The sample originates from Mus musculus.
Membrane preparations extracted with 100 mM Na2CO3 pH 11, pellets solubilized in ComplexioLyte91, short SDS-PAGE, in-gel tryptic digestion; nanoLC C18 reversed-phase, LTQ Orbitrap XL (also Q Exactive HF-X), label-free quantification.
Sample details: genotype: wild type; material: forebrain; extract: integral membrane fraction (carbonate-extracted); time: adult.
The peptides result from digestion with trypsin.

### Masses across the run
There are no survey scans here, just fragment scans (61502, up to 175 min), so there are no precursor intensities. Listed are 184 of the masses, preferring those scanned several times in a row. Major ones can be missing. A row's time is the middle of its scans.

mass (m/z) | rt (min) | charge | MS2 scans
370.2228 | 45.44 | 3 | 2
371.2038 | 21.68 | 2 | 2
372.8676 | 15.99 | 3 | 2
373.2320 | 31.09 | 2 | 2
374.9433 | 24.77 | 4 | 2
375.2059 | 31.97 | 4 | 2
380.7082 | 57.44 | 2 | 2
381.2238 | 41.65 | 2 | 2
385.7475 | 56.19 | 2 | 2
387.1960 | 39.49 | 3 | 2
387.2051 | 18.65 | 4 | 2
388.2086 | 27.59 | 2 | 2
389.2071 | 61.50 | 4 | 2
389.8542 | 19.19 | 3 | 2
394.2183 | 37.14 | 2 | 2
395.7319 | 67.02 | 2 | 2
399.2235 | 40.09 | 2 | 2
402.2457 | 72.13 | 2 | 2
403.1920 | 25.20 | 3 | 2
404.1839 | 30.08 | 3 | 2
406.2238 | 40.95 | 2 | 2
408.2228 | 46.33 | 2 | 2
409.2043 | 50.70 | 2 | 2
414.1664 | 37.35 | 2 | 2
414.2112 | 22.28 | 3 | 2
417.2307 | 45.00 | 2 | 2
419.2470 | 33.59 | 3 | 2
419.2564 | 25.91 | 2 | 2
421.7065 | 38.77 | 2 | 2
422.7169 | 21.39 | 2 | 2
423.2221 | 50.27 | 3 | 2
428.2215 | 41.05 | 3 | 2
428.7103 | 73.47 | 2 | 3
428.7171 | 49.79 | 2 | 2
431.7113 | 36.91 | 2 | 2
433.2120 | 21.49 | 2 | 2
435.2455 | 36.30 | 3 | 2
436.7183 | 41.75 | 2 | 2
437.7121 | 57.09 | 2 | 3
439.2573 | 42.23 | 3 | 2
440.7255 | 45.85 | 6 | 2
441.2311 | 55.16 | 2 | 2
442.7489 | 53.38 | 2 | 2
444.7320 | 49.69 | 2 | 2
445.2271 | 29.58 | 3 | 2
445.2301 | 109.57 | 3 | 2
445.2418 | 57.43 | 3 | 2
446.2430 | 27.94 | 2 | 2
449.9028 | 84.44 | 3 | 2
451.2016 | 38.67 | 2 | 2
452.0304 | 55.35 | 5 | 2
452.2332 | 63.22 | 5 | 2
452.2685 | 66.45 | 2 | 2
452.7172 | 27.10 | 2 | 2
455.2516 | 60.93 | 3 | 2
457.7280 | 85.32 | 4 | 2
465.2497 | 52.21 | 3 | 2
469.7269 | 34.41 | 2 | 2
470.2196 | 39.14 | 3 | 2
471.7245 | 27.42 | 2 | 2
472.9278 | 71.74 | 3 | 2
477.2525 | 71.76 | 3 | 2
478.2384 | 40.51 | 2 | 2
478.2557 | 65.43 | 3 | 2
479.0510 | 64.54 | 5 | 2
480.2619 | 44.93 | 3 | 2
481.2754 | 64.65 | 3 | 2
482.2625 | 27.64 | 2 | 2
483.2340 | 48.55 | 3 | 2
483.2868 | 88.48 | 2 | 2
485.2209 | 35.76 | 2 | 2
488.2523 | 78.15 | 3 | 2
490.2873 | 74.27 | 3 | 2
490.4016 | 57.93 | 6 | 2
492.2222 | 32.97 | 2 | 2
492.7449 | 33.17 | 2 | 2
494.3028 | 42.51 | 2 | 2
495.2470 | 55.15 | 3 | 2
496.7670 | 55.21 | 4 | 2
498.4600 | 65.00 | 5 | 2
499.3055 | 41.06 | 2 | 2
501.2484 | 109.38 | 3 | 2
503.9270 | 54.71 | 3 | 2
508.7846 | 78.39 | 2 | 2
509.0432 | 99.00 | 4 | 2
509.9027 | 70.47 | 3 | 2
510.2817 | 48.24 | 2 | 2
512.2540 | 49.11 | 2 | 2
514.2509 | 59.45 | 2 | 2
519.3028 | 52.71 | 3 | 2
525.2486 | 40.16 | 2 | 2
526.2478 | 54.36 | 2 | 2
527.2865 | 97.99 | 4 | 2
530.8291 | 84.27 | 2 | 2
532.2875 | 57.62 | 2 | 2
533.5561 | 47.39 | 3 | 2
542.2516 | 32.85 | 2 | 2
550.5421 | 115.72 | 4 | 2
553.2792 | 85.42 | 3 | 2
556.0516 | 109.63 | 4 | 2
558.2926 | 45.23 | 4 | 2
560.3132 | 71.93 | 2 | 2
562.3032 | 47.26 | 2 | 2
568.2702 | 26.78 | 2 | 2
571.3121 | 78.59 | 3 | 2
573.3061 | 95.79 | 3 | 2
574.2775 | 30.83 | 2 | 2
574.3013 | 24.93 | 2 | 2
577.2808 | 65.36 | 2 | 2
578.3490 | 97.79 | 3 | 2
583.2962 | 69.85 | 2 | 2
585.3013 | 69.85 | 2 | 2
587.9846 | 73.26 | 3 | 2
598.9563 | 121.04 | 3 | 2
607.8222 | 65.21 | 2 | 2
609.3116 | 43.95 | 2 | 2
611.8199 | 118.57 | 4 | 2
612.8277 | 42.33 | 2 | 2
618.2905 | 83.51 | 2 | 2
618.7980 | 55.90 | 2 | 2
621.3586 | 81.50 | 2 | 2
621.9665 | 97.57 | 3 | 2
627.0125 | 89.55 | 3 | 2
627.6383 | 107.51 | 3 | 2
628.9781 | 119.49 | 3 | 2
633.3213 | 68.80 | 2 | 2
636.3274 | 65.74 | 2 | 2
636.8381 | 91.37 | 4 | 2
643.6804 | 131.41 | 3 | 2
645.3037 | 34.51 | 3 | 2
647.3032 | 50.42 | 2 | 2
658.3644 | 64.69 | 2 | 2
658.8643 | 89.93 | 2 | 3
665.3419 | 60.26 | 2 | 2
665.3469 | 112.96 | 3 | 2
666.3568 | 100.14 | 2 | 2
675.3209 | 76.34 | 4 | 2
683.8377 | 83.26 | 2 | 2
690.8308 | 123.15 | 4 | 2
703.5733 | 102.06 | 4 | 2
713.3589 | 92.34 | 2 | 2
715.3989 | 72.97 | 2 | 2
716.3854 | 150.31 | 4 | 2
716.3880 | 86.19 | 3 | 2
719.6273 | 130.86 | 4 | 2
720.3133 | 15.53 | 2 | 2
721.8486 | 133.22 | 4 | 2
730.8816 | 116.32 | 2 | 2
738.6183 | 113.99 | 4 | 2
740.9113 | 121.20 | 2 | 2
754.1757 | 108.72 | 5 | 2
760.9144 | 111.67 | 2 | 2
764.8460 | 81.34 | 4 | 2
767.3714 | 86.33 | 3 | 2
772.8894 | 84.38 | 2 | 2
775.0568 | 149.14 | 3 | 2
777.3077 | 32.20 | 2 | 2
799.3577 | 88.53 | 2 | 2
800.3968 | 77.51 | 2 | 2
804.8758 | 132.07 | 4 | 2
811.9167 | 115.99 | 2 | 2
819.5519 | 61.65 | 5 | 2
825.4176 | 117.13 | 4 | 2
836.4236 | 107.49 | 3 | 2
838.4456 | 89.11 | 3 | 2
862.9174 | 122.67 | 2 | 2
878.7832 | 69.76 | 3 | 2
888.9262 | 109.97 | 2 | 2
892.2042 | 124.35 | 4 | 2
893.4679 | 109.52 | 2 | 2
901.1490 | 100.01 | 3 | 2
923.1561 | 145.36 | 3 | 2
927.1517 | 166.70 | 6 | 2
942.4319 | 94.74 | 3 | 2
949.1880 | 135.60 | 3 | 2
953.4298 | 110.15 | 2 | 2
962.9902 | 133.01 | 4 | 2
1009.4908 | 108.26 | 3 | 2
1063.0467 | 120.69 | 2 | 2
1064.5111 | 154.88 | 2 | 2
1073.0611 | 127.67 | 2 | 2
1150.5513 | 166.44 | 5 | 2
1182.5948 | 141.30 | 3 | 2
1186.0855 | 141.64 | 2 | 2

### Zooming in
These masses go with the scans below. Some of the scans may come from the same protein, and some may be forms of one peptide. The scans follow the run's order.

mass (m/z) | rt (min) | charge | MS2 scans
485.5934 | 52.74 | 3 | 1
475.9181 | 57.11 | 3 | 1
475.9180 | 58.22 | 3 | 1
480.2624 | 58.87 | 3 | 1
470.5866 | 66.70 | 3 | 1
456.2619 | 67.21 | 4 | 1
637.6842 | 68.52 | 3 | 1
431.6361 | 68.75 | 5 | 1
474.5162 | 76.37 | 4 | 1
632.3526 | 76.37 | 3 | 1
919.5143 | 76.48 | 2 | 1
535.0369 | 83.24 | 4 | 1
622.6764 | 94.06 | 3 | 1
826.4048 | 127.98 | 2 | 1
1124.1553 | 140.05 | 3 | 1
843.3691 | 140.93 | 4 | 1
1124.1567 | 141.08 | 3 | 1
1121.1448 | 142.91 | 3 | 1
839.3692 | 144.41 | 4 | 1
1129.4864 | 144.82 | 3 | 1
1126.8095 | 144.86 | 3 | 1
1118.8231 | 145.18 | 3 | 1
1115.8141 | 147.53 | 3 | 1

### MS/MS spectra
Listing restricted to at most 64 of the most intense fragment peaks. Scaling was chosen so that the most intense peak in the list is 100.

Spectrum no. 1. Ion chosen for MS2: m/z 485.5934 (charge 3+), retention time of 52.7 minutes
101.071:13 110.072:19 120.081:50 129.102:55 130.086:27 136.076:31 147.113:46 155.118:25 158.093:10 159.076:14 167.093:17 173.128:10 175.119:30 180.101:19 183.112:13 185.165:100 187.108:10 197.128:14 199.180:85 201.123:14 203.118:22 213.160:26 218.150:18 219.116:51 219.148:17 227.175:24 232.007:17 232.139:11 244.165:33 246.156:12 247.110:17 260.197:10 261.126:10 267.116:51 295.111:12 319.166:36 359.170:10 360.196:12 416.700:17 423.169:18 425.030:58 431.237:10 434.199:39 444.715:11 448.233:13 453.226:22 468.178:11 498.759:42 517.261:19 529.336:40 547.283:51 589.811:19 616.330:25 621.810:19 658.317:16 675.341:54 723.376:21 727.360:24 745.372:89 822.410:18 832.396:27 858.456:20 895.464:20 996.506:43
Candidate sequences:
* VIM[+15.9949]VTGDH[+57.0215]PITAK (0.55)
* VIM[+15.9949]VTGD[+57.0215]HPITAK (0.20)
The peaks do not settle the modification site.
Labelled peaks (first sequence):
110.072  immonium H
129.102  y1-H2O+
130.086  y1-NH3+
147.113  y1+
185.165  a2+
201.123  y2-NH3+
213.160  b2+
218.150  y2+
360.196  b3+
448.233  y8++
498.759  y9++
529.336  y5+
589.811  y11-CH4SO++
621.810  y11++
895.464  y8+
996.506  y9+

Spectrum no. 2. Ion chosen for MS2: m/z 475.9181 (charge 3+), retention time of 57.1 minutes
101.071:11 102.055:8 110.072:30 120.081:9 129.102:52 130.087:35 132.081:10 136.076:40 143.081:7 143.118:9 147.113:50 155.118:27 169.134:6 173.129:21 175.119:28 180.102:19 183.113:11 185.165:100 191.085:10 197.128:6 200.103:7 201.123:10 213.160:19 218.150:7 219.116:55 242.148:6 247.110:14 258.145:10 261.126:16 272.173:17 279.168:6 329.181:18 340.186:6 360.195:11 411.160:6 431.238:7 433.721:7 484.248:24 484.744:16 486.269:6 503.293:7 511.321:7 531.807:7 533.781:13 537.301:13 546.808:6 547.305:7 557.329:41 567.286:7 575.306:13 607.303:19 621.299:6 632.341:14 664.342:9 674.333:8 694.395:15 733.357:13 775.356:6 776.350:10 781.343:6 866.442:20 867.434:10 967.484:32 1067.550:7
Candidate sequences:
* VIM[+15.9949]VTGDHPIT[+27.9949]AK (0.90)
Labelled peaks:
110.072  immonium H
129.102  y1-H2O+
130.087  y1-NH3+
147.113  y1+
185.165  a2+
201.123  y2-NH3+
213.160  b2+
218.150  y2+
219.116  int(M[+15.9949]V-CO)
247.110  int(M[+15.9949]V)
258.145  int(VTG)
261.126  int(IM[+15.9949])
279.168  y5++
329.181  y3-H2O+
340.186  int(PIT[+27.9949])
360.195  b3+
411.160  int(TGDH)
433.721  y8++
484.248  y9++
533.781  y10++
557.329  y5+
607.303  y11++
694.395  y6+
866.442  y8+
967.484  y9+

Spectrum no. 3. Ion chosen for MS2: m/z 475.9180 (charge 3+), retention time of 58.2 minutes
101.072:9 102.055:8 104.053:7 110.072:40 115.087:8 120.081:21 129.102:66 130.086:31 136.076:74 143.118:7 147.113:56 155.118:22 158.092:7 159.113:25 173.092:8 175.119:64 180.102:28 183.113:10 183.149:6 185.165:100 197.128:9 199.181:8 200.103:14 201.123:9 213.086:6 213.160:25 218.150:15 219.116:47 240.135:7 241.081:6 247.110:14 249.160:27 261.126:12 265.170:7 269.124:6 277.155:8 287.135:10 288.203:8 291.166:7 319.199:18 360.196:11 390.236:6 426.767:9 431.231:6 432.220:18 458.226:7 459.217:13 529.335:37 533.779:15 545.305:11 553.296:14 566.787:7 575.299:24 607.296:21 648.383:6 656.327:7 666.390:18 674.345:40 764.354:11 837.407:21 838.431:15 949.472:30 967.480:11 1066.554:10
The same precursor as scan 2. A modification may sit on another residue here, which would move the fragments between the two sites. Shared peaks include scan 2's b2+, b3+, y1+, y2+, y9+, y10++ and y11++.
Candidate sequences:
* VIM[+15.9949]VT[+27.9949]GDHPITAK (0.90)
Labelled peaks:
104.053  immonium M
110.072  immonium H
129.102  y1-H2O+
130.086  y1-NH3+
147.113  y1+
185.165  a2+
201.123  y2-NH3+
213.160  b2+
218.150  y2+
265.170  y5++
319.199  y3+
360.196  b3+
529.335  y5+
533.779  y10++
575.299  y11-CH4SO++
607.296  y11++
648.383  y6-H2O+
666.390  y6+
838.431  y8+
949.472  y9-H2O+
967.480  y9+
1066.554  y10+

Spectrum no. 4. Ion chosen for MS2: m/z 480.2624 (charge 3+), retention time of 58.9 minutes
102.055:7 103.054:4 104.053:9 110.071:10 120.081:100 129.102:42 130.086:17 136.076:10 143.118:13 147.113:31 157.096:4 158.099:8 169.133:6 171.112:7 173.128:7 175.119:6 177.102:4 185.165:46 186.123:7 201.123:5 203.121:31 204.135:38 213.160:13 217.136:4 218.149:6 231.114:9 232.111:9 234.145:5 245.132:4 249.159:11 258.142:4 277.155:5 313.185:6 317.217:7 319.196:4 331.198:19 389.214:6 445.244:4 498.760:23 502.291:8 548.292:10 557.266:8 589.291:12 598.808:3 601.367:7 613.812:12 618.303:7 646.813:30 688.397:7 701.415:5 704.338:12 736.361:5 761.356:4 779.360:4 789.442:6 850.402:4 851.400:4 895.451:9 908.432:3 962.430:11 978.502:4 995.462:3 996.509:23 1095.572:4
Against scan 2, the neutral mass is about 13.03 Da heavier. The peaks in common include scan 2's b2+, y1+ and y2+. Moved by the same mass, divided by the ion's charge: scan 2's y11++ to 613.812.
Candidate sequences:
* VIMVTGDH[+57.0215]PITAK (0.55)
* VIMVTGD[+57.0215]HPITAK (0.20)
The peaks do not settle the modification site.
Labelled peaks (first sequence):
104.053  immonium M
110.071  immonium H
129.102  y1-H2O+
130.086  y1-NH3+
147.113  y1+
185.165  a2+
201.123  y2-NH3+
213.160  b2+
218.149  y2+
258.142  int(VTG)
319.196  y3+
445.244  int(IMVT)
498.760  y9++
548.292  y10++
613.812  y11++
895.451  y8+
978.502  y9-H2O+
996.509  y9+
1095.572  y10+

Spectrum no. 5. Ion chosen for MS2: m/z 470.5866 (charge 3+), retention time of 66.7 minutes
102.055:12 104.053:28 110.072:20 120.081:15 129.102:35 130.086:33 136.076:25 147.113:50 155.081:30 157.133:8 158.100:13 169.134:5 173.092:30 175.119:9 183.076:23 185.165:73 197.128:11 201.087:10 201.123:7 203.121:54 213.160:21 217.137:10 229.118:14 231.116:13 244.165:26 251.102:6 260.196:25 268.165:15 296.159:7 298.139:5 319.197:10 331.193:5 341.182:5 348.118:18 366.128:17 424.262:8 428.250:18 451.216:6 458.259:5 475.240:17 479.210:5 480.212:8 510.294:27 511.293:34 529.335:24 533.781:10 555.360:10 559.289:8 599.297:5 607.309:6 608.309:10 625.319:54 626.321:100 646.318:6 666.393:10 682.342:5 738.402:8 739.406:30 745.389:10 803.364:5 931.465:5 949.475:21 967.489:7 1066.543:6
Relative to scan 3, this peptide measures about 15.99 Da lighter. Shared peaks include that scan's b2+, y1+, y3+, y5+, y6+, y9+, y10+ and y10++. Moved by the same mass, divided by the ion's charge: scan 3's y11++ to 599.297.
Candidate sequences:
* VIMVT[+27.9949]GDHPITAK (0.85)
Labelled peaks:
104.053  immonium M
110.072  immonium H
129.102  y1-H2O+
130.086  y1-NH3+
147.113  y1+
185.165  a2+
201.123  y2-NH3+
213.160  b2+
319.197  y3+
475.240  y9-H2O++
529.335  y5+
533.781  y10++
599.297  y11++
666.393  y6+
949.475  y9-H2O+
967.489  y9+
1066.543  y10+

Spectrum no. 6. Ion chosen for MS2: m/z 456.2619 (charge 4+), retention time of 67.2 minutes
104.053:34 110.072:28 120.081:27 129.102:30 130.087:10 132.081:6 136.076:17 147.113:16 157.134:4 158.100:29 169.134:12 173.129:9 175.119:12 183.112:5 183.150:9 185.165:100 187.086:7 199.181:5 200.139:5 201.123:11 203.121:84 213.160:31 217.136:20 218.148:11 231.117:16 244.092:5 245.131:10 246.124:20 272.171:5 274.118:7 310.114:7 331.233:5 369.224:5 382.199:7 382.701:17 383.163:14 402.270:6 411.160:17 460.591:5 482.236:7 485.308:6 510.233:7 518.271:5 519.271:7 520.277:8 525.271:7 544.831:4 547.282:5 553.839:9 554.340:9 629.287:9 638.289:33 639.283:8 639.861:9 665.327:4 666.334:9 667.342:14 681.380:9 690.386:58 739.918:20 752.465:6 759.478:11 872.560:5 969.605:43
Relative to scan 5, this peptide measures about 412.28 Da heavier. The peaks in common include that scan's b2+ and y1+. Shifted by that mass, divided by the ion's charge: scan 5's y10++ to 739.918 (y14++ here).
Candidate sequences:
* VIMVTGDHPITAK[+57.0215]AIAK (0.70)
Labelled peaks:
104.053  immonium M
110.072  immonium H
129.102  y1-H2O+
130.087  y1-NH3+
147.113  y1+
185.165  a2+
200.139  y2-H2O+
201.123  y2-NH3+
203.121  int(MV-CO)
213.160  b2+
217.136  int(IM-CO)
218.148  y2+
231.117  int(MV)
245.131  int(IM)
310.114  int(GDH)
331.233  y3+
402.270  y4+
411.160  int(TGDH)
460.591  y13+++
485.308  y9++
544.831  y10-H2O++
553.839  y10++
554.340  y10++ 13C
639.861  y12++
681.380  y13-H2O++
690.386  y13++
739.918  y14++
759.478  y7+
872.560  y8+
969.605  y9+

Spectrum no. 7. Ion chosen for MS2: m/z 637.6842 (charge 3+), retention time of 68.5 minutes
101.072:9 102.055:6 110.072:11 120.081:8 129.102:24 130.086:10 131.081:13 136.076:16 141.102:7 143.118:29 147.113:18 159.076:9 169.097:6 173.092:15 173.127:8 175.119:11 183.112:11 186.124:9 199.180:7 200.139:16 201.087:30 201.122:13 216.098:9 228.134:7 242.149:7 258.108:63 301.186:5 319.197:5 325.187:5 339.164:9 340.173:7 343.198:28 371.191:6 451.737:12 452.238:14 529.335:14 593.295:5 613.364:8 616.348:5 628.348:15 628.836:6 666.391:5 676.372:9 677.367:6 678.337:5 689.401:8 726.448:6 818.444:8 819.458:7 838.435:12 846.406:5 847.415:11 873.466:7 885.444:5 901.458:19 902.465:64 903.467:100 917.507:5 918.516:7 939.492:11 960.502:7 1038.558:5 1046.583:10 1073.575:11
Relative to scan 3, the neutral mass is about 485.30 Da heavier. The peaks in common include scan 3's y1+, y3+, y5+, y6+ and y8+.
Candidate sequences:
* SAGIK[+57.0215]VIM[+15.9949]VTGDHPITAK (0.60)
* [+57.0215]-SAGIKVIM[+15.9949]VTGDHPITAK (0.10)
The peaks do not settle the modification site.
Labelled peaks (first sequence):
110.072  immonium H
129.102  y1-H2O+
130.086  y1-NH3+
131.081  a2+
147.113  y1+
159.076  b2+
200.139  y2-H2O+
201.122  y2-NH3+
216.098  b3+
301.186  y3-H2O+
319.197  y3+
325.187  y6-NH3++
529.335  y5+
593.295  y11++
613.364  b6+
616.348  prec-CH4SO+++
666.391  y6+
726.448  b7+
838.435  y8+
939.492  y9+
1038.558  y10+

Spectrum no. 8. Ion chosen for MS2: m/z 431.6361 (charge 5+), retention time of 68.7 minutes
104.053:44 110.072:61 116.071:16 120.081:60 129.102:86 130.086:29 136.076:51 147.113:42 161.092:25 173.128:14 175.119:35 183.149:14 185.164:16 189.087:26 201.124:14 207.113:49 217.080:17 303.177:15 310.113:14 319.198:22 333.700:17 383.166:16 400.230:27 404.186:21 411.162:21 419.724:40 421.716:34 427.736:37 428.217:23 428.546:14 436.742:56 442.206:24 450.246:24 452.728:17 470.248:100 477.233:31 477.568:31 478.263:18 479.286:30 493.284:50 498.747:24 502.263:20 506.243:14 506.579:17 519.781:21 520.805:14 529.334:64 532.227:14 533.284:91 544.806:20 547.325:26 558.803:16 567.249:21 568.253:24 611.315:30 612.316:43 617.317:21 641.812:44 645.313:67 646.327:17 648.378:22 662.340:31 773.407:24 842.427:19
Relative to scan 5, the neutral mass is about 744.41 Da heavier. The peaks in common include that scan's y1+, y3+ and y5+.
Candidate sequences:
* C[+57.0215]RSAGIKVIMVTGDHPITAK (0.99)
Labelled peaks:
104.053  immonium M
110.072  immonium H
129.102  y1-H2O+
130.086  y1-NH3+
147.113  y1+
201.124  y2-NH3+
310.113  int(GDH)
319.198  y3+
333.700  y6++
411.162  int(TGDH)
419.724  y8++
427.736  b8-H2O++
436.742  b8++
470.248  y9++
493.284  b9++
519.781  y10++
529.334  y5+
532.227  b5+
558.803  b10++
617.317  a6+
645.313  b6+
648.378  y6-H2O+
773.407  b7+

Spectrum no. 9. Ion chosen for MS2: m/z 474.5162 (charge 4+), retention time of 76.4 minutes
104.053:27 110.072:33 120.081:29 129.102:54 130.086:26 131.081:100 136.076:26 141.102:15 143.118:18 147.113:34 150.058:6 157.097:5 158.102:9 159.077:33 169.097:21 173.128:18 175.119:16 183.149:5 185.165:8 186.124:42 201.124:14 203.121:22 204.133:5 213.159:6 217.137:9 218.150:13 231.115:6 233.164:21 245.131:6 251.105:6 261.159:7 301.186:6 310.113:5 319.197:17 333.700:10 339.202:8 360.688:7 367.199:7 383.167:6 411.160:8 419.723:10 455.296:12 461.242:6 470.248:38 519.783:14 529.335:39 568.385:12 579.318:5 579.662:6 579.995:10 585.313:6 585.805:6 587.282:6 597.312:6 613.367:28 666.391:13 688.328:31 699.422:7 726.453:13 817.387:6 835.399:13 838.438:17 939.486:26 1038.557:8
Compared with scan 8, the neutral mass is about 259.11 Da lighter. The peaks in common include scan 8's y1+, y3+, y5+, y6++, y8++, y9++ and y10++.
Candidate sequences:
* SAGIK[+57.0215]VIMVTGDHPITAK (0.50)
* [+57.0215]-SAGIKVIMVTGDHPITAK (0.20)
The peaks do not settle the modification site.
Labelled peaks (first sequence):
104.053  immonium M
110.072  immonium H
129.102  y1-H2O+
130.086  y1-NH3+
131.081  a2+
147.113  y1+
159.077  b2+
185.165  int(VI-CO)
201.124  y2-NH3+
203.121  int(MV-CO)
213.159  int(VI)
217.137  int(IM-CO)
218.150  y2+
231.115  int(MV)
245.131  int(IM)
301.186  y3-H2O+
310.113  int(GDH)
319.197  y3+
333.700  y6++
411.160  int(TGDH)
419.723  y8++
455.296  int(GIK[+57.0215]V)
461.242  y9-H2O++
470.248  y9++
519.783  y10++
529.335  y5+
579.662  y16+++
579.995  y16+++ 13C
613.367  b6+
666.391  y6+
726.453  b7+
838.438  y8+
939.486  y9+
1038.557  y10+

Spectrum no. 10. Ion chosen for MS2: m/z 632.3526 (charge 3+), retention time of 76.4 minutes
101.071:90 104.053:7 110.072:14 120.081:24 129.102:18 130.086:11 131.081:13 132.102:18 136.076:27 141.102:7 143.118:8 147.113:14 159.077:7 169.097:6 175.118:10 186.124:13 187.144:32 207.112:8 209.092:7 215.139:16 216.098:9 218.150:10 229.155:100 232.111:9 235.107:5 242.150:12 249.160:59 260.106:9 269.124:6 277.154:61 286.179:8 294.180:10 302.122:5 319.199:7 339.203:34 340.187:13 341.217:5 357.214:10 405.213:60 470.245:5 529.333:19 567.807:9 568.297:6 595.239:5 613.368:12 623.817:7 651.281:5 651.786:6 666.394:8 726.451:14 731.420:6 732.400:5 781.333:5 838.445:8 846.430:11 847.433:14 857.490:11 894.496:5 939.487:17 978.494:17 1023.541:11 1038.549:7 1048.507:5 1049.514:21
Relative to scan 8, the neutral mass is about 259.11 Da lighter. Shared peaks include scan 8's y1+, y3+, y5+ and y9++.
Candidate sequences:
* SAGIK[+57.0215]VIMVTGDHPITAK (0.65)
Labelled peaks:
104.053  immonium M
110.072  immonium H
129.102  y1-H2O+
130.086  y1-NH3+
131.081  a2+
147.113  y1+
159.077  b2+
216.098  b3+
218.150  y2+
319.199  y3+
470.245  y9++
529.333  y5+
613.368  b6+
666.394  y6+
726.451  b7+
838.445  y8+
857.490  b8+
939.487  y9+
1038.549  y10+

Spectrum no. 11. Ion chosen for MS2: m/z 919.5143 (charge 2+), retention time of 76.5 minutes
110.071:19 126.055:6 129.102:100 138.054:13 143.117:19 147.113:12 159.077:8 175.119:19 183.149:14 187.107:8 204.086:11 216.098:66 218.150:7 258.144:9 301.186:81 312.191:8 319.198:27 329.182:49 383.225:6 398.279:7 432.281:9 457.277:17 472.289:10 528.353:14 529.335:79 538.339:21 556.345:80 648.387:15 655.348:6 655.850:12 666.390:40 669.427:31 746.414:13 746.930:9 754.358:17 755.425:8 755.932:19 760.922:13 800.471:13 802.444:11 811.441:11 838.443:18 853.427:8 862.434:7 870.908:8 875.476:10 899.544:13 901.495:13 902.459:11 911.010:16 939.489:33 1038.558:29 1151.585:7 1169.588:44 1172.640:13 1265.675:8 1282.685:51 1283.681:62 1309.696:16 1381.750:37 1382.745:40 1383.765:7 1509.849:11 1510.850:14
Compared with scan 8, the neutral mass is about 316.13 Da lighter. Recurring here: that scan's y1+, y3+ and y5+. Shifted by that mass: that scan's b5+ to 216.098 (b3+ here), b6+ to 329.182 (b4+ here), b7+ to 457.277 (b5+ here).
Candidate sequences:
* SAGIKVIMVTGDHPITAK (0.99)
Labelled peaks:
110.071  immonium H
129.102  y1-H2O+
147.113  y1+
159.077  b2+
216.098  b3+
218.150  y2+
258.144  int(VTG)
301.186  y3-H2O+
312.191  int(PIT)
319.198  y3+
329.182  b4+
398.279  int(GIKV)
432.281  y4+
457.277  b5+
528.353  a6+
529.335  y5+
538.339  b6-H2O+
556.345  b6+
648.387  y6-H2O+
655.348  b13++
666.390  y6+
669.427  b7+
746.414  y14-H2O++
755.425  y14++
800.471  b8+
838.443  y8+
899.544  b9+
939.489  y9+
1038.558  y10+
1151.585  y11-H2O+
1169.588  y11+
1172.640  b12+
1282.685  y12+
1283.681  y12+ 13C
1309.696  b13+
1381.750  y13+
1382.745  y13+ 13C
1509.849  y14+
1510.850  y14+ 13C

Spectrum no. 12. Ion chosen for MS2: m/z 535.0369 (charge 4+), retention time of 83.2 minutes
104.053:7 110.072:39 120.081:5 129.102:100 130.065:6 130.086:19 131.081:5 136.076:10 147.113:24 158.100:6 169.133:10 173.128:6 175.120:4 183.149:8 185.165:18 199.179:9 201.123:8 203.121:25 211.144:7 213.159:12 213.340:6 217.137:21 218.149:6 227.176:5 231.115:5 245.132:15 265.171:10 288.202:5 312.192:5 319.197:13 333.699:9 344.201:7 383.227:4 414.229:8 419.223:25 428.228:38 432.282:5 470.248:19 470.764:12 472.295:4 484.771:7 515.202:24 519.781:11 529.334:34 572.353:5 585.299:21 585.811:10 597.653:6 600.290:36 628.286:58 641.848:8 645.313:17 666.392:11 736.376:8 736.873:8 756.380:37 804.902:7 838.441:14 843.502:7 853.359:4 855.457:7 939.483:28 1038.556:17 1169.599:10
Relative to scan 8, this peptide measures about 17.03 Da lighter. Shared peaks include that scan's y1+, y3+, y5+, y6++, y9++ and y10++. Shifted by that mass, divided by the ion's charge: scan 8's b5+ to 515.202, b6+ to 628.286, b7+ to 756.380, b8++ to 428.228, b9++ to 484.771.
Candidate sequences:
* C[+39.9949]RSAGIKVIMVTGDHPITAK (0.70)
Labelled peaks:
104.053  immonium M
110.072  immonium H
129.102  y1-H2O+
130.086  y1-NH3+
147.113  y1+
183.149  int(PI-CO)
185.165  int(VI-CO)
201.123  y2-NH3+
203.121  int(MV-CO)
211.144  int(PI)
213.159  int(VI)
217.137  int(IM-CO)
218.149  y2+
231.115  int(MV)
245.132  int(IM)
265.171  y5++
312.192  int(PIT)
319.197  y3+
333.699  y6++
344.201  int(VIM)
383.227  int(PITA)
419.223  b8-H2O++
428.228  b8++
432.282  y4+
470.248  y9++
472.295  int(KVIM)
484.771  b9++
515.202  b5+
519.781  y10++
529.334  y5+
585.299  y11++
600.290  a6+
628.286  b6+
641.848  y12++
666.392  y6+
736.376  b14++
736.873  b14++ 13C
756.380  b7+
804.902  b15++
838.441  y8+
855.457  b8+
939.483  y9+
1038.556  y10+
1169.599  y11+

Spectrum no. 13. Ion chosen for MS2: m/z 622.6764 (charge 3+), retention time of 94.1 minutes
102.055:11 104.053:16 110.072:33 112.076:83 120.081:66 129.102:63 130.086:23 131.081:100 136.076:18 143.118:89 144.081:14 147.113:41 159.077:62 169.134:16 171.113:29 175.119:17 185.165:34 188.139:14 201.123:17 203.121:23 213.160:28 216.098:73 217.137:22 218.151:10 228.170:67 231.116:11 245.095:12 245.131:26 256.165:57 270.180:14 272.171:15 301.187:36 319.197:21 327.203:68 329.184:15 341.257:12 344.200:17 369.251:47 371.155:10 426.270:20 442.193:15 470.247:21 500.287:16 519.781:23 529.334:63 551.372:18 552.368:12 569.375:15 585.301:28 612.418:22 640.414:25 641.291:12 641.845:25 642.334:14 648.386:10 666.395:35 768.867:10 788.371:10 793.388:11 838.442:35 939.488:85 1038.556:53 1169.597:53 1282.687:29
Against scan 11, this peptide measures about 27.99 Da heavier. Shared peaks include scan 11's y3+, y5+, y6+, y8+, y9+, y10+, y11+ and y12+.
Candidate sequences:
* SAGIK[+27.9949]VIMVTGDHPITAK (0.90)
Labelled peaks:
104.053  immonium M
110.072  immonium H
129.102  y1-H2O+
130.086  y1-NH3+
131.081  a2+
143.118  int(GI-CO)
147.113  y1+
159.077  b2+
171.113  int(GI)
185.165  int(VI-CO)
201.123  y2-NH3+
203.121  int(MV-CO)
213.160  int(VI)
216.098  b3+
217.137  int(IM-CO)
218.151  y2+
231.116  int(MV)
245.131  int(IM)
256.165  y5-H2O++
270.180  int(IK[+27.9949])
301.187  y3-H2O+
319.197  y3+
327.203  int(GIK[+27.9949])
329.184  b4+
344.200  int(VIM)
369.251  int(IK[+27.9949]V)
426.270  int(GIK[+27.9949]V)
470.247  y9++
500.287  int(K[+27.9949]VIM)
519.781  y10++
529.334  y5+
585.301  y11++
641.845  y12++
648.386  y6-H2O+
666.395  y6+
838.442  y8+
939.488  y9+
1038.556  y10+
1169.597  y11+
1282.687  y12+

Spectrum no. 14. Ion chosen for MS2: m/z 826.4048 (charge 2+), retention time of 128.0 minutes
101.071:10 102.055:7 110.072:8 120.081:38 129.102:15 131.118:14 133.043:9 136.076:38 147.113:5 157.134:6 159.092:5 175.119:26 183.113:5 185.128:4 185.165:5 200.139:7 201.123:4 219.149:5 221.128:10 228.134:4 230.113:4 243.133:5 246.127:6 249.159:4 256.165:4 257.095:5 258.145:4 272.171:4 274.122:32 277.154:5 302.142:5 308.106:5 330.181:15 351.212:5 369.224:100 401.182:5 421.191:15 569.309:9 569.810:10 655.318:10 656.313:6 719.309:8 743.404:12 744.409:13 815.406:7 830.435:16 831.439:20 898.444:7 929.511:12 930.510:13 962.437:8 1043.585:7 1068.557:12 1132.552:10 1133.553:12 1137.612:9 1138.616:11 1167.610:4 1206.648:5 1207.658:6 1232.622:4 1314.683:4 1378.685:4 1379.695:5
Candidate sequences:
* LC[+57.0215]FVGLM[+15.9949]SMIDPPR (0.95)
Labelled peaks:
120.081  immonium F
133.043  immonium C(cam)
175.119  y1+
246.127  a2+
272.171  y2+
274.122  b2+
351.212  y3-H2O+
369.224  y3+
421.191  b3+
815.406  y7+
898.444  y8-CH4SO+
962.437  y8+
1068.557  y10-CH4SO+
1132.552  y10+
1133.553  y10+ 13C
1314.683  y12-CH4SO+
1378.685  y12+
1379.695  y12+ 13C

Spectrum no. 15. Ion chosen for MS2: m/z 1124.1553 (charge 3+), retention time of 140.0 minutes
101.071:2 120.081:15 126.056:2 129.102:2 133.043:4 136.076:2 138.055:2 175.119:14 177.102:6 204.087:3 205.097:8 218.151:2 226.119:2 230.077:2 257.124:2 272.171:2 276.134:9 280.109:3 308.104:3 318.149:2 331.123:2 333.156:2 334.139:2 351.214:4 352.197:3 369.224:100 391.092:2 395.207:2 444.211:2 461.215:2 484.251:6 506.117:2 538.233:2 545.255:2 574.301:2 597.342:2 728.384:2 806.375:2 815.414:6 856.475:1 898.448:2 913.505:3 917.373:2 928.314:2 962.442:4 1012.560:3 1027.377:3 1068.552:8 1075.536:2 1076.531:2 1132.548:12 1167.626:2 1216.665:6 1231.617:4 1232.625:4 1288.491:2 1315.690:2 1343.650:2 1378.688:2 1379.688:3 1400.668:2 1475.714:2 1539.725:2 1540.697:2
Compared with scan 14, this peptide measures about 1718.65 Da heavier. Shared peaks include that scan's y1+, y2+, y3+, y7+, y8+, y10+ and y12+.
Candidate sequences:
* GFAFDC[+57.0215]DDVNFTTDNLC[+57.0215]FVGLM[+15.9949]SMIDPPR (0.98)
Labelled peaks:
120.081  immonium F
133.043  immonium C(cam)
175.119  y1+
177.102  a2+
205.097  b2+
230.077  int(DN)
272.171  y2+
276.134  b3+
280.109  int(C[+57.0215]F-CO)
308.104  int(C[+57.0215]F)
318.149  int(GLM[+15.9949])
331.123  int(TDN)
334.139  int(AFD)
351.214  y3-H2O+
352.197  y3-NH3+
369.224  y3+
391.092  int(DC[+57.0215]D)
444.211  int(TDNL)
484.251  y4+
506.117  int(DC[+57.0215]DD)
538.233  b5+
597.342  y5+
815.414  y7+
898.448  y8-CH4SO+
928.314  b8+
962.442  y8+
1027.377  b9+
1068.552  y10-CH4SO+
1075.536  y9+
1132.548  y10+
1167.626  y11-CH4SO+
1231.617  y11+
1232.625  y11+ 13C
1288.491  b11+
1378.688  y12+
1379.688  y12+ 13C

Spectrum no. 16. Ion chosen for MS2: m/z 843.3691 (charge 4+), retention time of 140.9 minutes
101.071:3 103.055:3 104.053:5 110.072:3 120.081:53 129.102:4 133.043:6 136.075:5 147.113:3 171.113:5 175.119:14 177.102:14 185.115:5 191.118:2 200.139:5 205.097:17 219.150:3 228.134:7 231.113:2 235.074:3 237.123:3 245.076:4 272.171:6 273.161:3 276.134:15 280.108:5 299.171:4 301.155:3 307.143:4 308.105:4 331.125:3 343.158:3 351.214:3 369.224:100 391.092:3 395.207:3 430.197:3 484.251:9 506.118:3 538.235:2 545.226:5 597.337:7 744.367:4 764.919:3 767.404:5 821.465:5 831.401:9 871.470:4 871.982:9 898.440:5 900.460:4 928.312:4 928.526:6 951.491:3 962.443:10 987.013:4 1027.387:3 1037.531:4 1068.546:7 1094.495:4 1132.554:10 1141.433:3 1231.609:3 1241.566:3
The same neutral mass as scan 15, at another charge. A modification may sit on another residue here, which would move the fragments between the two sites. The peaks in common include scan 15's y1+, y2+, y3+, y4+, y5+, y8+, y10+ and y11+.
Candidate sequences:
* GFAFDC[+57.0215]DDVNFTTDNLC[+57.0215]FVGLMSM[+15.9949]IDPPR (0.99)
Labelled peaks:
104.053  immonium M
120.081  immonium F
133.043  immonium C(cam)
171.113  int(GL)
175.119  y1+
177.102  a2+
185.115  y3++
200.139  int(NL-CO)
205.097  b2+
228.134  int(NL)
235.074  int(SM[+15.9949])
272.171  y2+
276.134  b3+
299.171  y5++
308.105  int(C[+57.0215]F)
331.125  int(TDN)
343.158  int(DNL)
351.214  y3-H2O+
369.224  y3+
391.092  int(DC[+57.0215]D)
484.251  y4+
506.118  int(DC[+57.0215]DD)
538.235  b5+
597.337  y5+
744.367  y6+
767.404  y7-CH4SO+
831.401  y7+
898.440  y8-CH4SO+
928.312  b8+
962.443  y8+
1027.387  b9+
1068.546  y10-CH4SO+
1132.554  y10+
1141.433  b10+
1231.609  y11+

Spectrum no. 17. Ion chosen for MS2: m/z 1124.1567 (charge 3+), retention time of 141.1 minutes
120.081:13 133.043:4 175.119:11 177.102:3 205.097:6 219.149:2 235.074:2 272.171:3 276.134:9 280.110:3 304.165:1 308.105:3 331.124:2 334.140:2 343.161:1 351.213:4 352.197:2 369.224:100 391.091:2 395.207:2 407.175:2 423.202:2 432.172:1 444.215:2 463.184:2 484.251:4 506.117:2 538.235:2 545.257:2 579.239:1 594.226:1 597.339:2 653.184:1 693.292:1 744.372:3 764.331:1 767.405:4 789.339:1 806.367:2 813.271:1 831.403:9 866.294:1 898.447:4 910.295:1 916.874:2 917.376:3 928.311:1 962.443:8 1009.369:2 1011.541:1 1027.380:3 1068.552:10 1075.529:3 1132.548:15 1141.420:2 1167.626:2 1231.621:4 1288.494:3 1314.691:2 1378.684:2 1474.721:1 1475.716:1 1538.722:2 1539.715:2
Same neutral mass as scan 16, at another charge and at about the same time. The peaks in common include scan 16's y3+, y4+, y5+, y6+, y7+, y8+, y10+ and y11+.
Candidate sequences:
* GFAFDC[+57.0215]DDVNFTTDNLC[+57.0215]FVGLMSM[+15.9949]IDPPR (0.99)
Labelled peaks:
120.081  immonium F
133.043  immonium C(cam)
175.119  y1+
177.102  a2+
205.097  b2+
235.074  int(SM[+15.9949])
272.171  y2+
276.134  b3+
280.110  int(C[+57.0215]F-CO)
304.165  int(FVG)
308.105  int(C[+57.0215]F)
331.124  int(TDN)
334.140  int(AFD)
343.161  int(DNL)
351.213  y3-H2O+
352.197  y3-NH3+
369.224  y3+
391.091  int(DC[+57.0215]D)
395.207  a4+
407.175  int(C[+57.0215]FV)
423.202  b4+
432.172  int(TTDN)
463.184  int(SM[+15.9949]ID)
484.251  y4+
506.117  int(DC[+57.0215]DD)
538.235  b5+
597.339  y5+
744.372  y6+
767.405  y7-CH4SO+
831.403  y7+
898.447  y8-CH4SO+
910.295  b8-H2O+
928.311  b8+
962.443  y8+
1009.369  b9-H2O+
1027.380  b9+
1068.552  y10-CH4SO+
1075.529  y9+
1132.548  y10+
1141.420  b10+
1167.626  y11-CH4SO+
1231.621  y11+
1288.494  b11+
1314.691  y12-CH4SO+
1378.684  y12+
1474.721  y13-CH4SO+
1475.716  y13-CH4SO+ 13C
1538.722  y13+
1539.715  y13+ 13C

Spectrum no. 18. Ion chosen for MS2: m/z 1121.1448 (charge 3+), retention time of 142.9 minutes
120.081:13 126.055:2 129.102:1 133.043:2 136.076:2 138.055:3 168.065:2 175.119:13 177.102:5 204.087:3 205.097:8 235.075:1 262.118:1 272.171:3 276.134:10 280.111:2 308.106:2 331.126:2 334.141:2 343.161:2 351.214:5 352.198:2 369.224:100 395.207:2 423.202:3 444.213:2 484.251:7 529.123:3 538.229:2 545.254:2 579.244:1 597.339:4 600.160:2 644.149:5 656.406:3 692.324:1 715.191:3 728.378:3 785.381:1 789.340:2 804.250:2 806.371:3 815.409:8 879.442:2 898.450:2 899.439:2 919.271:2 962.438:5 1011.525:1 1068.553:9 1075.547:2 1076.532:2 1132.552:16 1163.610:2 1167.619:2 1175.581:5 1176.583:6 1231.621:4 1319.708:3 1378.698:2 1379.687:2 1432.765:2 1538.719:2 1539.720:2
Compared with scan 15, the neutral mass is about 9.03 Da lighter. Recurring here: that scan's y3+, y4+, y5+, y7+, y8+, y10+, y11+ and y12+. Shifted by that mass: scan 15's b8+ to 919.271.
Candidate sequences:
* GFAFDC[+47.9847]DDVNFTTDNLC[+57.0215]FVGLM[+15.9949]SMIDPPR (0.85)
Labelled peaks:
120.081  immonium F
133.043  immonium C(cam)
175.119  y1+
177.102  a2+
205.097  b2+
235.075  int(M[+15.9949]S)
262.118  int(NF)
272.171  y2+
276.134  b3+
280.111  int(C[+57.0215]F-CO)
308.106  int(C[+57.0215]F)
331.126  int(TDN)
334.141  int(AFD)
343.161  int(DNL)
351.214  y3-H2O+
352.198  y3-NH3+
369.224  y3+
395.207  a4+
423.202  b4+
444.213  int(TDNL)
484.251  y4+
529.123  int(FDC[+47.9847]D)
538.229  b5+
597.339  y5+
728.378  y6+
804.250  b7+
815.409  y7+
898.450  y8-CH4SO+
919.271  b8+
962.438  y8+
1011.525  y9-CH4SO+
1068.553  y10-CH4SO+
1132.552  y10+
1167.619  y11-CH4SO+
1231.621  y11+
1378.698  y12+
1538.719  y13+
1539.720  y13+ 13C

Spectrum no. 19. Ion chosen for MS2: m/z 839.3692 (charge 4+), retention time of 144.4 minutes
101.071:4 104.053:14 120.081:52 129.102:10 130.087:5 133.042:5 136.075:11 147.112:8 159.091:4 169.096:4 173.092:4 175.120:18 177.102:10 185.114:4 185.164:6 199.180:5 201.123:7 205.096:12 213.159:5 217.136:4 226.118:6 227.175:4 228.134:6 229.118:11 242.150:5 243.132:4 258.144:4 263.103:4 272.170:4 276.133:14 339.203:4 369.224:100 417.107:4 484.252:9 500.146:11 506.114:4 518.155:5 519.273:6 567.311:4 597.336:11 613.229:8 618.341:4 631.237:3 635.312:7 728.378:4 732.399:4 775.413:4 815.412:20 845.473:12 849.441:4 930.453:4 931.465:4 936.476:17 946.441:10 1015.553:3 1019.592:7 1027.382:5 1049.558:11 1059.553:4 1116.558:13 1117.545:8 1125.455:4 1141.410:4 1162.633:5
Compared with scan 15, the neutral mass is about 16.00 Da lighter. The peaks in common include scan 15's b3+, b9+, y1+, y2+, y3+, y4+, y5+ and y7+. Moved by the same mass: that scan's y8+ to 946.441, y9+ to 1059.553, y10+ to 1116.558.
Candidate sequences:
* GFAFDC[+57.0215]DDVNFTTDNLC[+57.0215]FVGLMSMIDPPR (0.99)
Labelled peaks:
104.053  immonium M
120.081  immonium F
133.042  immonium C(cam)
175.120  y1+
177.102  a2+
185.114  y3++
201.123  int(ID-CO)
205.096  b2+
228.134  int(NL)
229.118  int(ID)
263.103  int(FD)
272.170  y2+
276.133  b3+
369.224  y3+
484.252  y4+
597.336  y5+
728.378  y6+
815.412  y7+
946.441  y8+
1027.382  b9+
1059.553  y9+
1116.558  y10+
1141.410  b10+

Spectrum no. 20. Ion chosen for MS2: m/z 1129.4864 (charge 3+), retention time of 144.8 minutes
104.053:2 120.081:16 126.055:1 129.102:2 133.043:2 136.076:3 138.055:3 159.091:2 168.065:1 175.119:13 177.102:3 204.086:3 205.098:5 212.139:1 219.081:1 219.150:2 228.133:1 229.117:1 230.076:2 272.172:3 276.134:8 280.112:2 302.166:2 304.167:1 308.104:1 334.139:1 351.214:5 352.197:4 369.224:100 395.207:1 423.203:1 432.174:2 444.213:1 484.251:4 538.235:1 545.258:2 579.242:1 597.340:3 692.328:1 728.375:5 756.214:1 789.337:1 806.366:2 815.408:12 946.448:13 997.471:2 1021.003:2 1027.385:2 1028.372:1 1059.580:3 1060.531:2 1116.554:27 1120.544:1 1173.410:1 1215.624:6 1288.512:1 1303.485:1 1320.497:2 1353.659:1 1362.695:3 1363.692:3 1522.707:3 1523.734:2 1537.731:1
Compared with scan 17, this peptide measures about 15.99 Da heavier. The peaks in common include scan 17's b4+, b5+, b9+, y1+, y2+, y3+, y4+ and y5+.
Candidate sequences:
* GFAFDC[+57.0215]DDVNFTTDNLC[+57.0215]FVGLM[+15.9949]SM[+15.9949]IDPPR (0.90)
Labelled peaks:
104.053  immonium M
120.081  immonium F
133.043  immonium C(cam)
175.119  y1+
177.102  a2+
205.098  b2+
228.133  int(NL)
229.117  int(ID)
230.076  int(DN)
272.172  y2+
276.134  b3+
280.112  int(C[+57.0215]F-CO)
304.167  int(FVG)
308.104  int(C[+57.0215]F)
334.139  int(AFD)
351.214  y3-H2O+
352.197  y3-NH3+
369.224  y3+
395.207  a4+
423.203  b4+
432.174  int(TTDN)
444.213  int(TDNL)
484.251  y4+
538.235  b5+
597.340  y5+
1027.385  b9+

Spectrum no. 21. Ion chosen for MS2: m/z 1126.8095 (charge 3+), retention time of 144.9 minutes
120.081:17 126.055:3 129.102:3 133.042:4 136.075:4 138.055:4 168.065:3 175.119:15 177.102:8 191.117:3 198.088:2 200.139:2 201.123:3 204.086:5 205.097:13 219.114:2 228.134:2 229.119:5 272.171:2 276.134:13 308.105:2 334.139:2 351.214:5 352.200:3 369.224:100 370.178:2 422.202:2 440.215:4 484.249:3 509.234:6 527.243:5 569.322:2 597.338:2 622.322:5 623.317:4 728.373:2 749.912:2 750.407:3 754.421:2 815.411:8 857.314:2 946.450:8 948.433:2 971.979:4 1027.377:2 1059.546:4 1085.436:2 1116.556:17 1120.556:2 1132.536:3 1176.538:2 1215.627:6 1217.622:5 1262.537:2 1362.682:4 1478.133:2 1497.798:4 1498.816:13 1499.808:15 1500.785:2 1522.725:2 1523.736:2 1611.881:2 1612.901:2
Against scan 19, this peptide measures about 23.96 Da heavier. The peaks in common include that scan's y3+, y4+, y5+, y6+, y7+, y8+, y9+ and y10+.
Candidate sequences:
* GFAFDC[+57.0215]DDVNFTTDNLC[+57.0215]FVGLMSMIDPPR with an aluminium ion in place of three protons (+23.958 Da); the site is not settled (0.90)
Labelled peaks:
120.081  immonium F
133.042  immonium C(cam)
175.119  y1+
177.102  a2+
191.117  int(FA-CO)
200.139  int(NL-CO)
201.123  int(ID-CO)
205.097  b2+
219.114  int(FA)
228.134  int(NL)
229.119  int(ID)
272.171  y2+
276.134  b3+
308.105  int(C[+57.0215]F)
334.139  int(AFD)
351.214  y3-H2O+
352.200  y3-NH3+
369.224  y3+
484.249  y4+
597.338  y5+
728.373  y6+
815.411  y7+
946.450  y8+
1027.377  b9+
1059.546  y9+
1116.556  y10+
1176.538  y20++
1215.627  y11+
1362.682  y12+
1522.725  y13+
1523.736  y13+ 13C

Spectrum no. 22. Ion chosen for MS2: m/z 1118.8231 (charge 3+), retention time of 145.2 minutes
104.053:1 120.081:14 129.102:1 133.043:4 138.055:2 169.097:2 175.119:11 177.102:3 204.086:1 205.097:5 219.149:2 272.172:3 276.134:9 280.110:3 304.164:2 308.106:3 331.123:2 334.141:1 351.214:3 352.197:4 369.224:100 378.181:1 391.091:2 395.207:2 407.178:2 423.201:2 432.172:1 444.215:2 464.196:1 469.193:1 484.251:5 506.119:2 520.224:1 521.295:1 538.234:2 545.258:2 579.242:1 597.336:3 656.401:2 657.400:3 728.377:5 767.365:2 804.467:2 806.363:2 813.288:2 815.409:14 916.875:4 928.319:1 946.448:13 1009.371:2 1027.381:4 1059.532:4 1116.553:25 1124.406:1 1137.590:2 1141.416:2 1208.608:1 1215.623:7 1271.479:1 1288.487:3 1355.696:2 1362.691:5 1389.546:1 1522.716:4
Same neutral mass as scan 19, at another charge. Shared peaks include scan 19's y3+, y4+, y5+, y6+, y7+, y8+, y9+ and y10+.
Candidate sequences:
* GFAFDC[+57.0215]DDVNFTTDNLC[+57.0215]FVGLMSMIDPPR (0.99)
Labelled peaks:
104.053  immonium M
120.081  immonium F
133.043  immonium C(cam)
175.119  y1+
177.102  a2+
205.097  b2+
272.172  y2+
276.134  b3+
280.110  int(C[+57.0215]F-CO)
304.164  int(FVG)
308.106  int(C[+57.0215]F)
331.123  int(TDN)
334.141  int(AFD)
351.214  y3-H2O+
352.197  y3-NH3+
369.224  y3+
391.091  int(DC[+57.0215]D)
395.207  a4+
407.178  int(C[+57.0215]FV)
423.201  b4+
432.172  int(TTDN)
464.196  int(C[+57.0215]FVG)
484.251  y4+
506.119  int(DC[+57.0215]DD)
520.224  b5-H2O+
538.234  b5+
597.336  y5+
728.377  y6+
813.288  b7+
815.409  y7+
928.319  b8+
946.448  y8+
1009.371  b9-H2O+
1027.381  b9+
1059.532  y9+
1116.553  y10+
1124.406  b10-NH3+
1141.416  b10+
1215.623  y11+
1271.479  b11-NH3+
1288.487  b11+
1362.691  y12+
1389.546  b12+
1522.716  y13+

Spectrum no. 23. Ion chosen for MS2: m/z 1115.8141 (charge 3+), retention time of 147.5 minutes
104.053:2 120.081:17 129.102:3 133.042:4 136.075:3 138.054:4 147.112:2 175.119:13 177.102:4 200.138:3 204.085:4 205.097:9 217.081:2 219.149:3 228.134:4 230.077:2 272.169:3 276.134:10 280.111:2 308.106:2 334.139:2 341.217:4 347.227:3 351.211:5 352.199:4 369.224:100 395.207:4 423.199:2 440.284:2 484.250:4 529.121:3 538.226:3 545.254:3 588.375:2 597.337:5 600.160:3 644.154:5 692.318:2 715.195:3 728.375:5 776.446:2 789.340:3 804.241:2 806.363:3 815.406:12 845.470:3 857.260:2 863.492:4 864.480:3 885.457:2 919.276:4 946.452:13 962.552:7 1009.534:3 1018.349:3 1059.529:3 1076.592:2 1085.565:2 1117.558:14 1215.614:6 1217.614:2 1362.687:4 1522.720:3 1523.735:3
Compared with scan 22, the neutral mass is about 9.03 Da lighter. Shared peaks include that scan's y5+, y6+, y7+, y8+, y9+, y11+, y12+ and y13+. Shifted by that mass: scan 22's b8+ to 919.276, b9+ to 1018.349.
Candidate sequences:
* GFAFDC[+47.9847]DDVNFTTDNLC[+57.0215]FVGLMSMIDPPR (0.85)
Labelled peaks:
104.053  immonium M
120.081  immonium F
133.042  immonium C(cam)
175.119  y1+
177.102  a2+
200.138  int(NL-CO)
205.097  b2+
217.081  int(TD)
228.134  int(NL)
230.077  int(DN)
272.169  y2+
276.134  b3+
280.111  int(C[+57.0215]F-CO)
308.106  int(C[+57.0215]F)
334.139  int(AFD)
351.211  y3-H2O+
352.199  y3-NH3+
369.224  y3+
395.207  a4+
423.199  b4+
484.250  y4+
529.121  int(FDC[+47.9847]D)
538.226  b5+
597.337  y5+
728.375  y6+
804.241  b7+
815.406  y7+
919.276  b8+
946.452  y8+
1018.349  b9+
1059.529  y9+
1215.614  y11+
1362.687  y12+
1522.720  y13+
1523.735  y13+ 13C

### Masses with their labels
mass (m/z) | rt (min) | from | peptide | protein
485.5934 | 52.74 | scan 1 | VIM[+15.9949]VTGDH[+57.0215]PITAK (uncertain) | Atp1a3 (or a close relative), if the peptide is right
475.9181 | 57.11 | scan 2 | VIM[+15.9949]VTGDHPIT[+27.9949]AK | Atp1a3 (or a close relative)
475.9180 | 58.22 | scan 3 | VIM[+15.9949]VT[+27.9949]GDHPITAK | Atp1a3 (or a close relative)
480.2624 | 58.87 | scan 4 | VIMVTGDH[+57.0215]PITAK (uncertain) | Atp1a3 (or a close relative), if the peptide is right
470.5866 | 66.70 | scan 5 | VIMVT[+27.9949]GDHPITAK | Atp1a3 (or a close relative)
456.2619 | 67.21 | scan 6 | VIMVTGDHPITAK[+57.0215]AIAK (uncertain) | Atp1a3 (or a close relative), if the peptide is right
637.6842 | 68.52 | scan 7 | SAGIK[+57.0215]VIM[+15.9949]VTGDHPITAK (uncertain) | Atp1a3 (or a close relative), if the peptide is right
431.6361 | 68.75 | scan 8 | C[+57.0215]RSAGIKVIMVTGDHPITAK | Atp1a3 (or a close relative)
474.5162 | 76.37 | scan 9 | SAGIK[+57.0215]VIMVTGDHPITAK (uncertain) | Atp1a3 (or a close relative), if the peptide is right
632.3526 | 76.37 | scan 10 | SAGIK[+57.0215]VIMVTGDHPITAK (uncertain) | Atp1a3 (or a close relative), if the peptide is right
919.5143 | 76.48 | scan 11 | SAGIKVIMVTGDHPITAK | Atp1a3 (or a close relative)
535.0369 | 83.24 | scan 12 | C[+39.9949]RSAGIKVIMVTGDHPITAK (uncertain) | Atp1a3 (or a close relative), if the peptide is right
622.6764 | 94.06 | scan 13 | SAGIK[+27.9949]VIMVTGDHPITAK | Atp1a3 (or a close relative)
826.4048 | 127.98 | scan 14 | LC[+57.0215]FVGLM[+15.9949]SMIDPPR | Atp1a3 (or a close relative)
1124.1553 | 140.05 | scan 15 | GFAFDC[+57.0215]DDVNFTTDNLC[+57.0215]FVGLM[+15.9949]SMIDPPR | Atp1a3
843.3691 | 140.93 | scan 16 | GFAFDC[+57.0215]DDVNFTTDNLC[+57.0215]FVGLMSM[+15.9949]IDPPR | Atp1a3
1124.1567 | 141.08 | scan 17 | GFAFDC[+57.0215]DDVNFTTDNLC[+57.0215]FVGLMSM[+15.9949]IDPPR | Atp1a3
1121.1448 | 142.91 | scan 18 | GFAFDC[+47.9847]DDVNFTTDNLC[+57.0215]FVGLM[+15.9949]SMIDPPR | Atp1a3
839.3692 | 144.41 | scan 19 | GFAFDC[+57.0215]DDVNFTTDNLC[+57.0215]FVGLMSMIDPPR | Atp1a3
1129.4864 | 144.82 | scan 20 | GFAFDC[+57.0215]DDVNFTTDNLC[+57.0215]FVGLM[+15.9949]SM[+15.9949]IDPPR | Atp1a3
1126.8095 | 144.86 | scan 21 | GFAFDC[+57.0215]DDVNFTTDNLC[+57.0215]FVGLMSMIDPPR + an aluminium ion in place of three protons (+23.958 Da) (site open) | Atp1a3
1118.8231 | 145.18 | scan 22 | GFAFDC[+57.0215]DDVNFTTDNLC[+57.0215]FVGLMSMIDPPR | Atp1a3
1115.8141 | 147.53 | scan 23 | GFAFDC[+47.9847]DDVNFTTDNLC[+57.0215]FVGLMSMIDPPR | Atp1a3

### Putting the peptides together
- Scans 2, 3, 5, 8, 11, 13, 14, 15, 16, 17, 18, 19, 20, 21, 22 and 23: 5 peptides of Sodium/potassium-transporting ATPase subunit alpha-3 (Atp1a3, Q6PIC6). These scans cover residues 558-586 and 596-615 of its 1013 residues. 4 of the peptides could also come from a close relative. Scans 1, 4, 6, 7, 9, 10 and 12 may belong here too.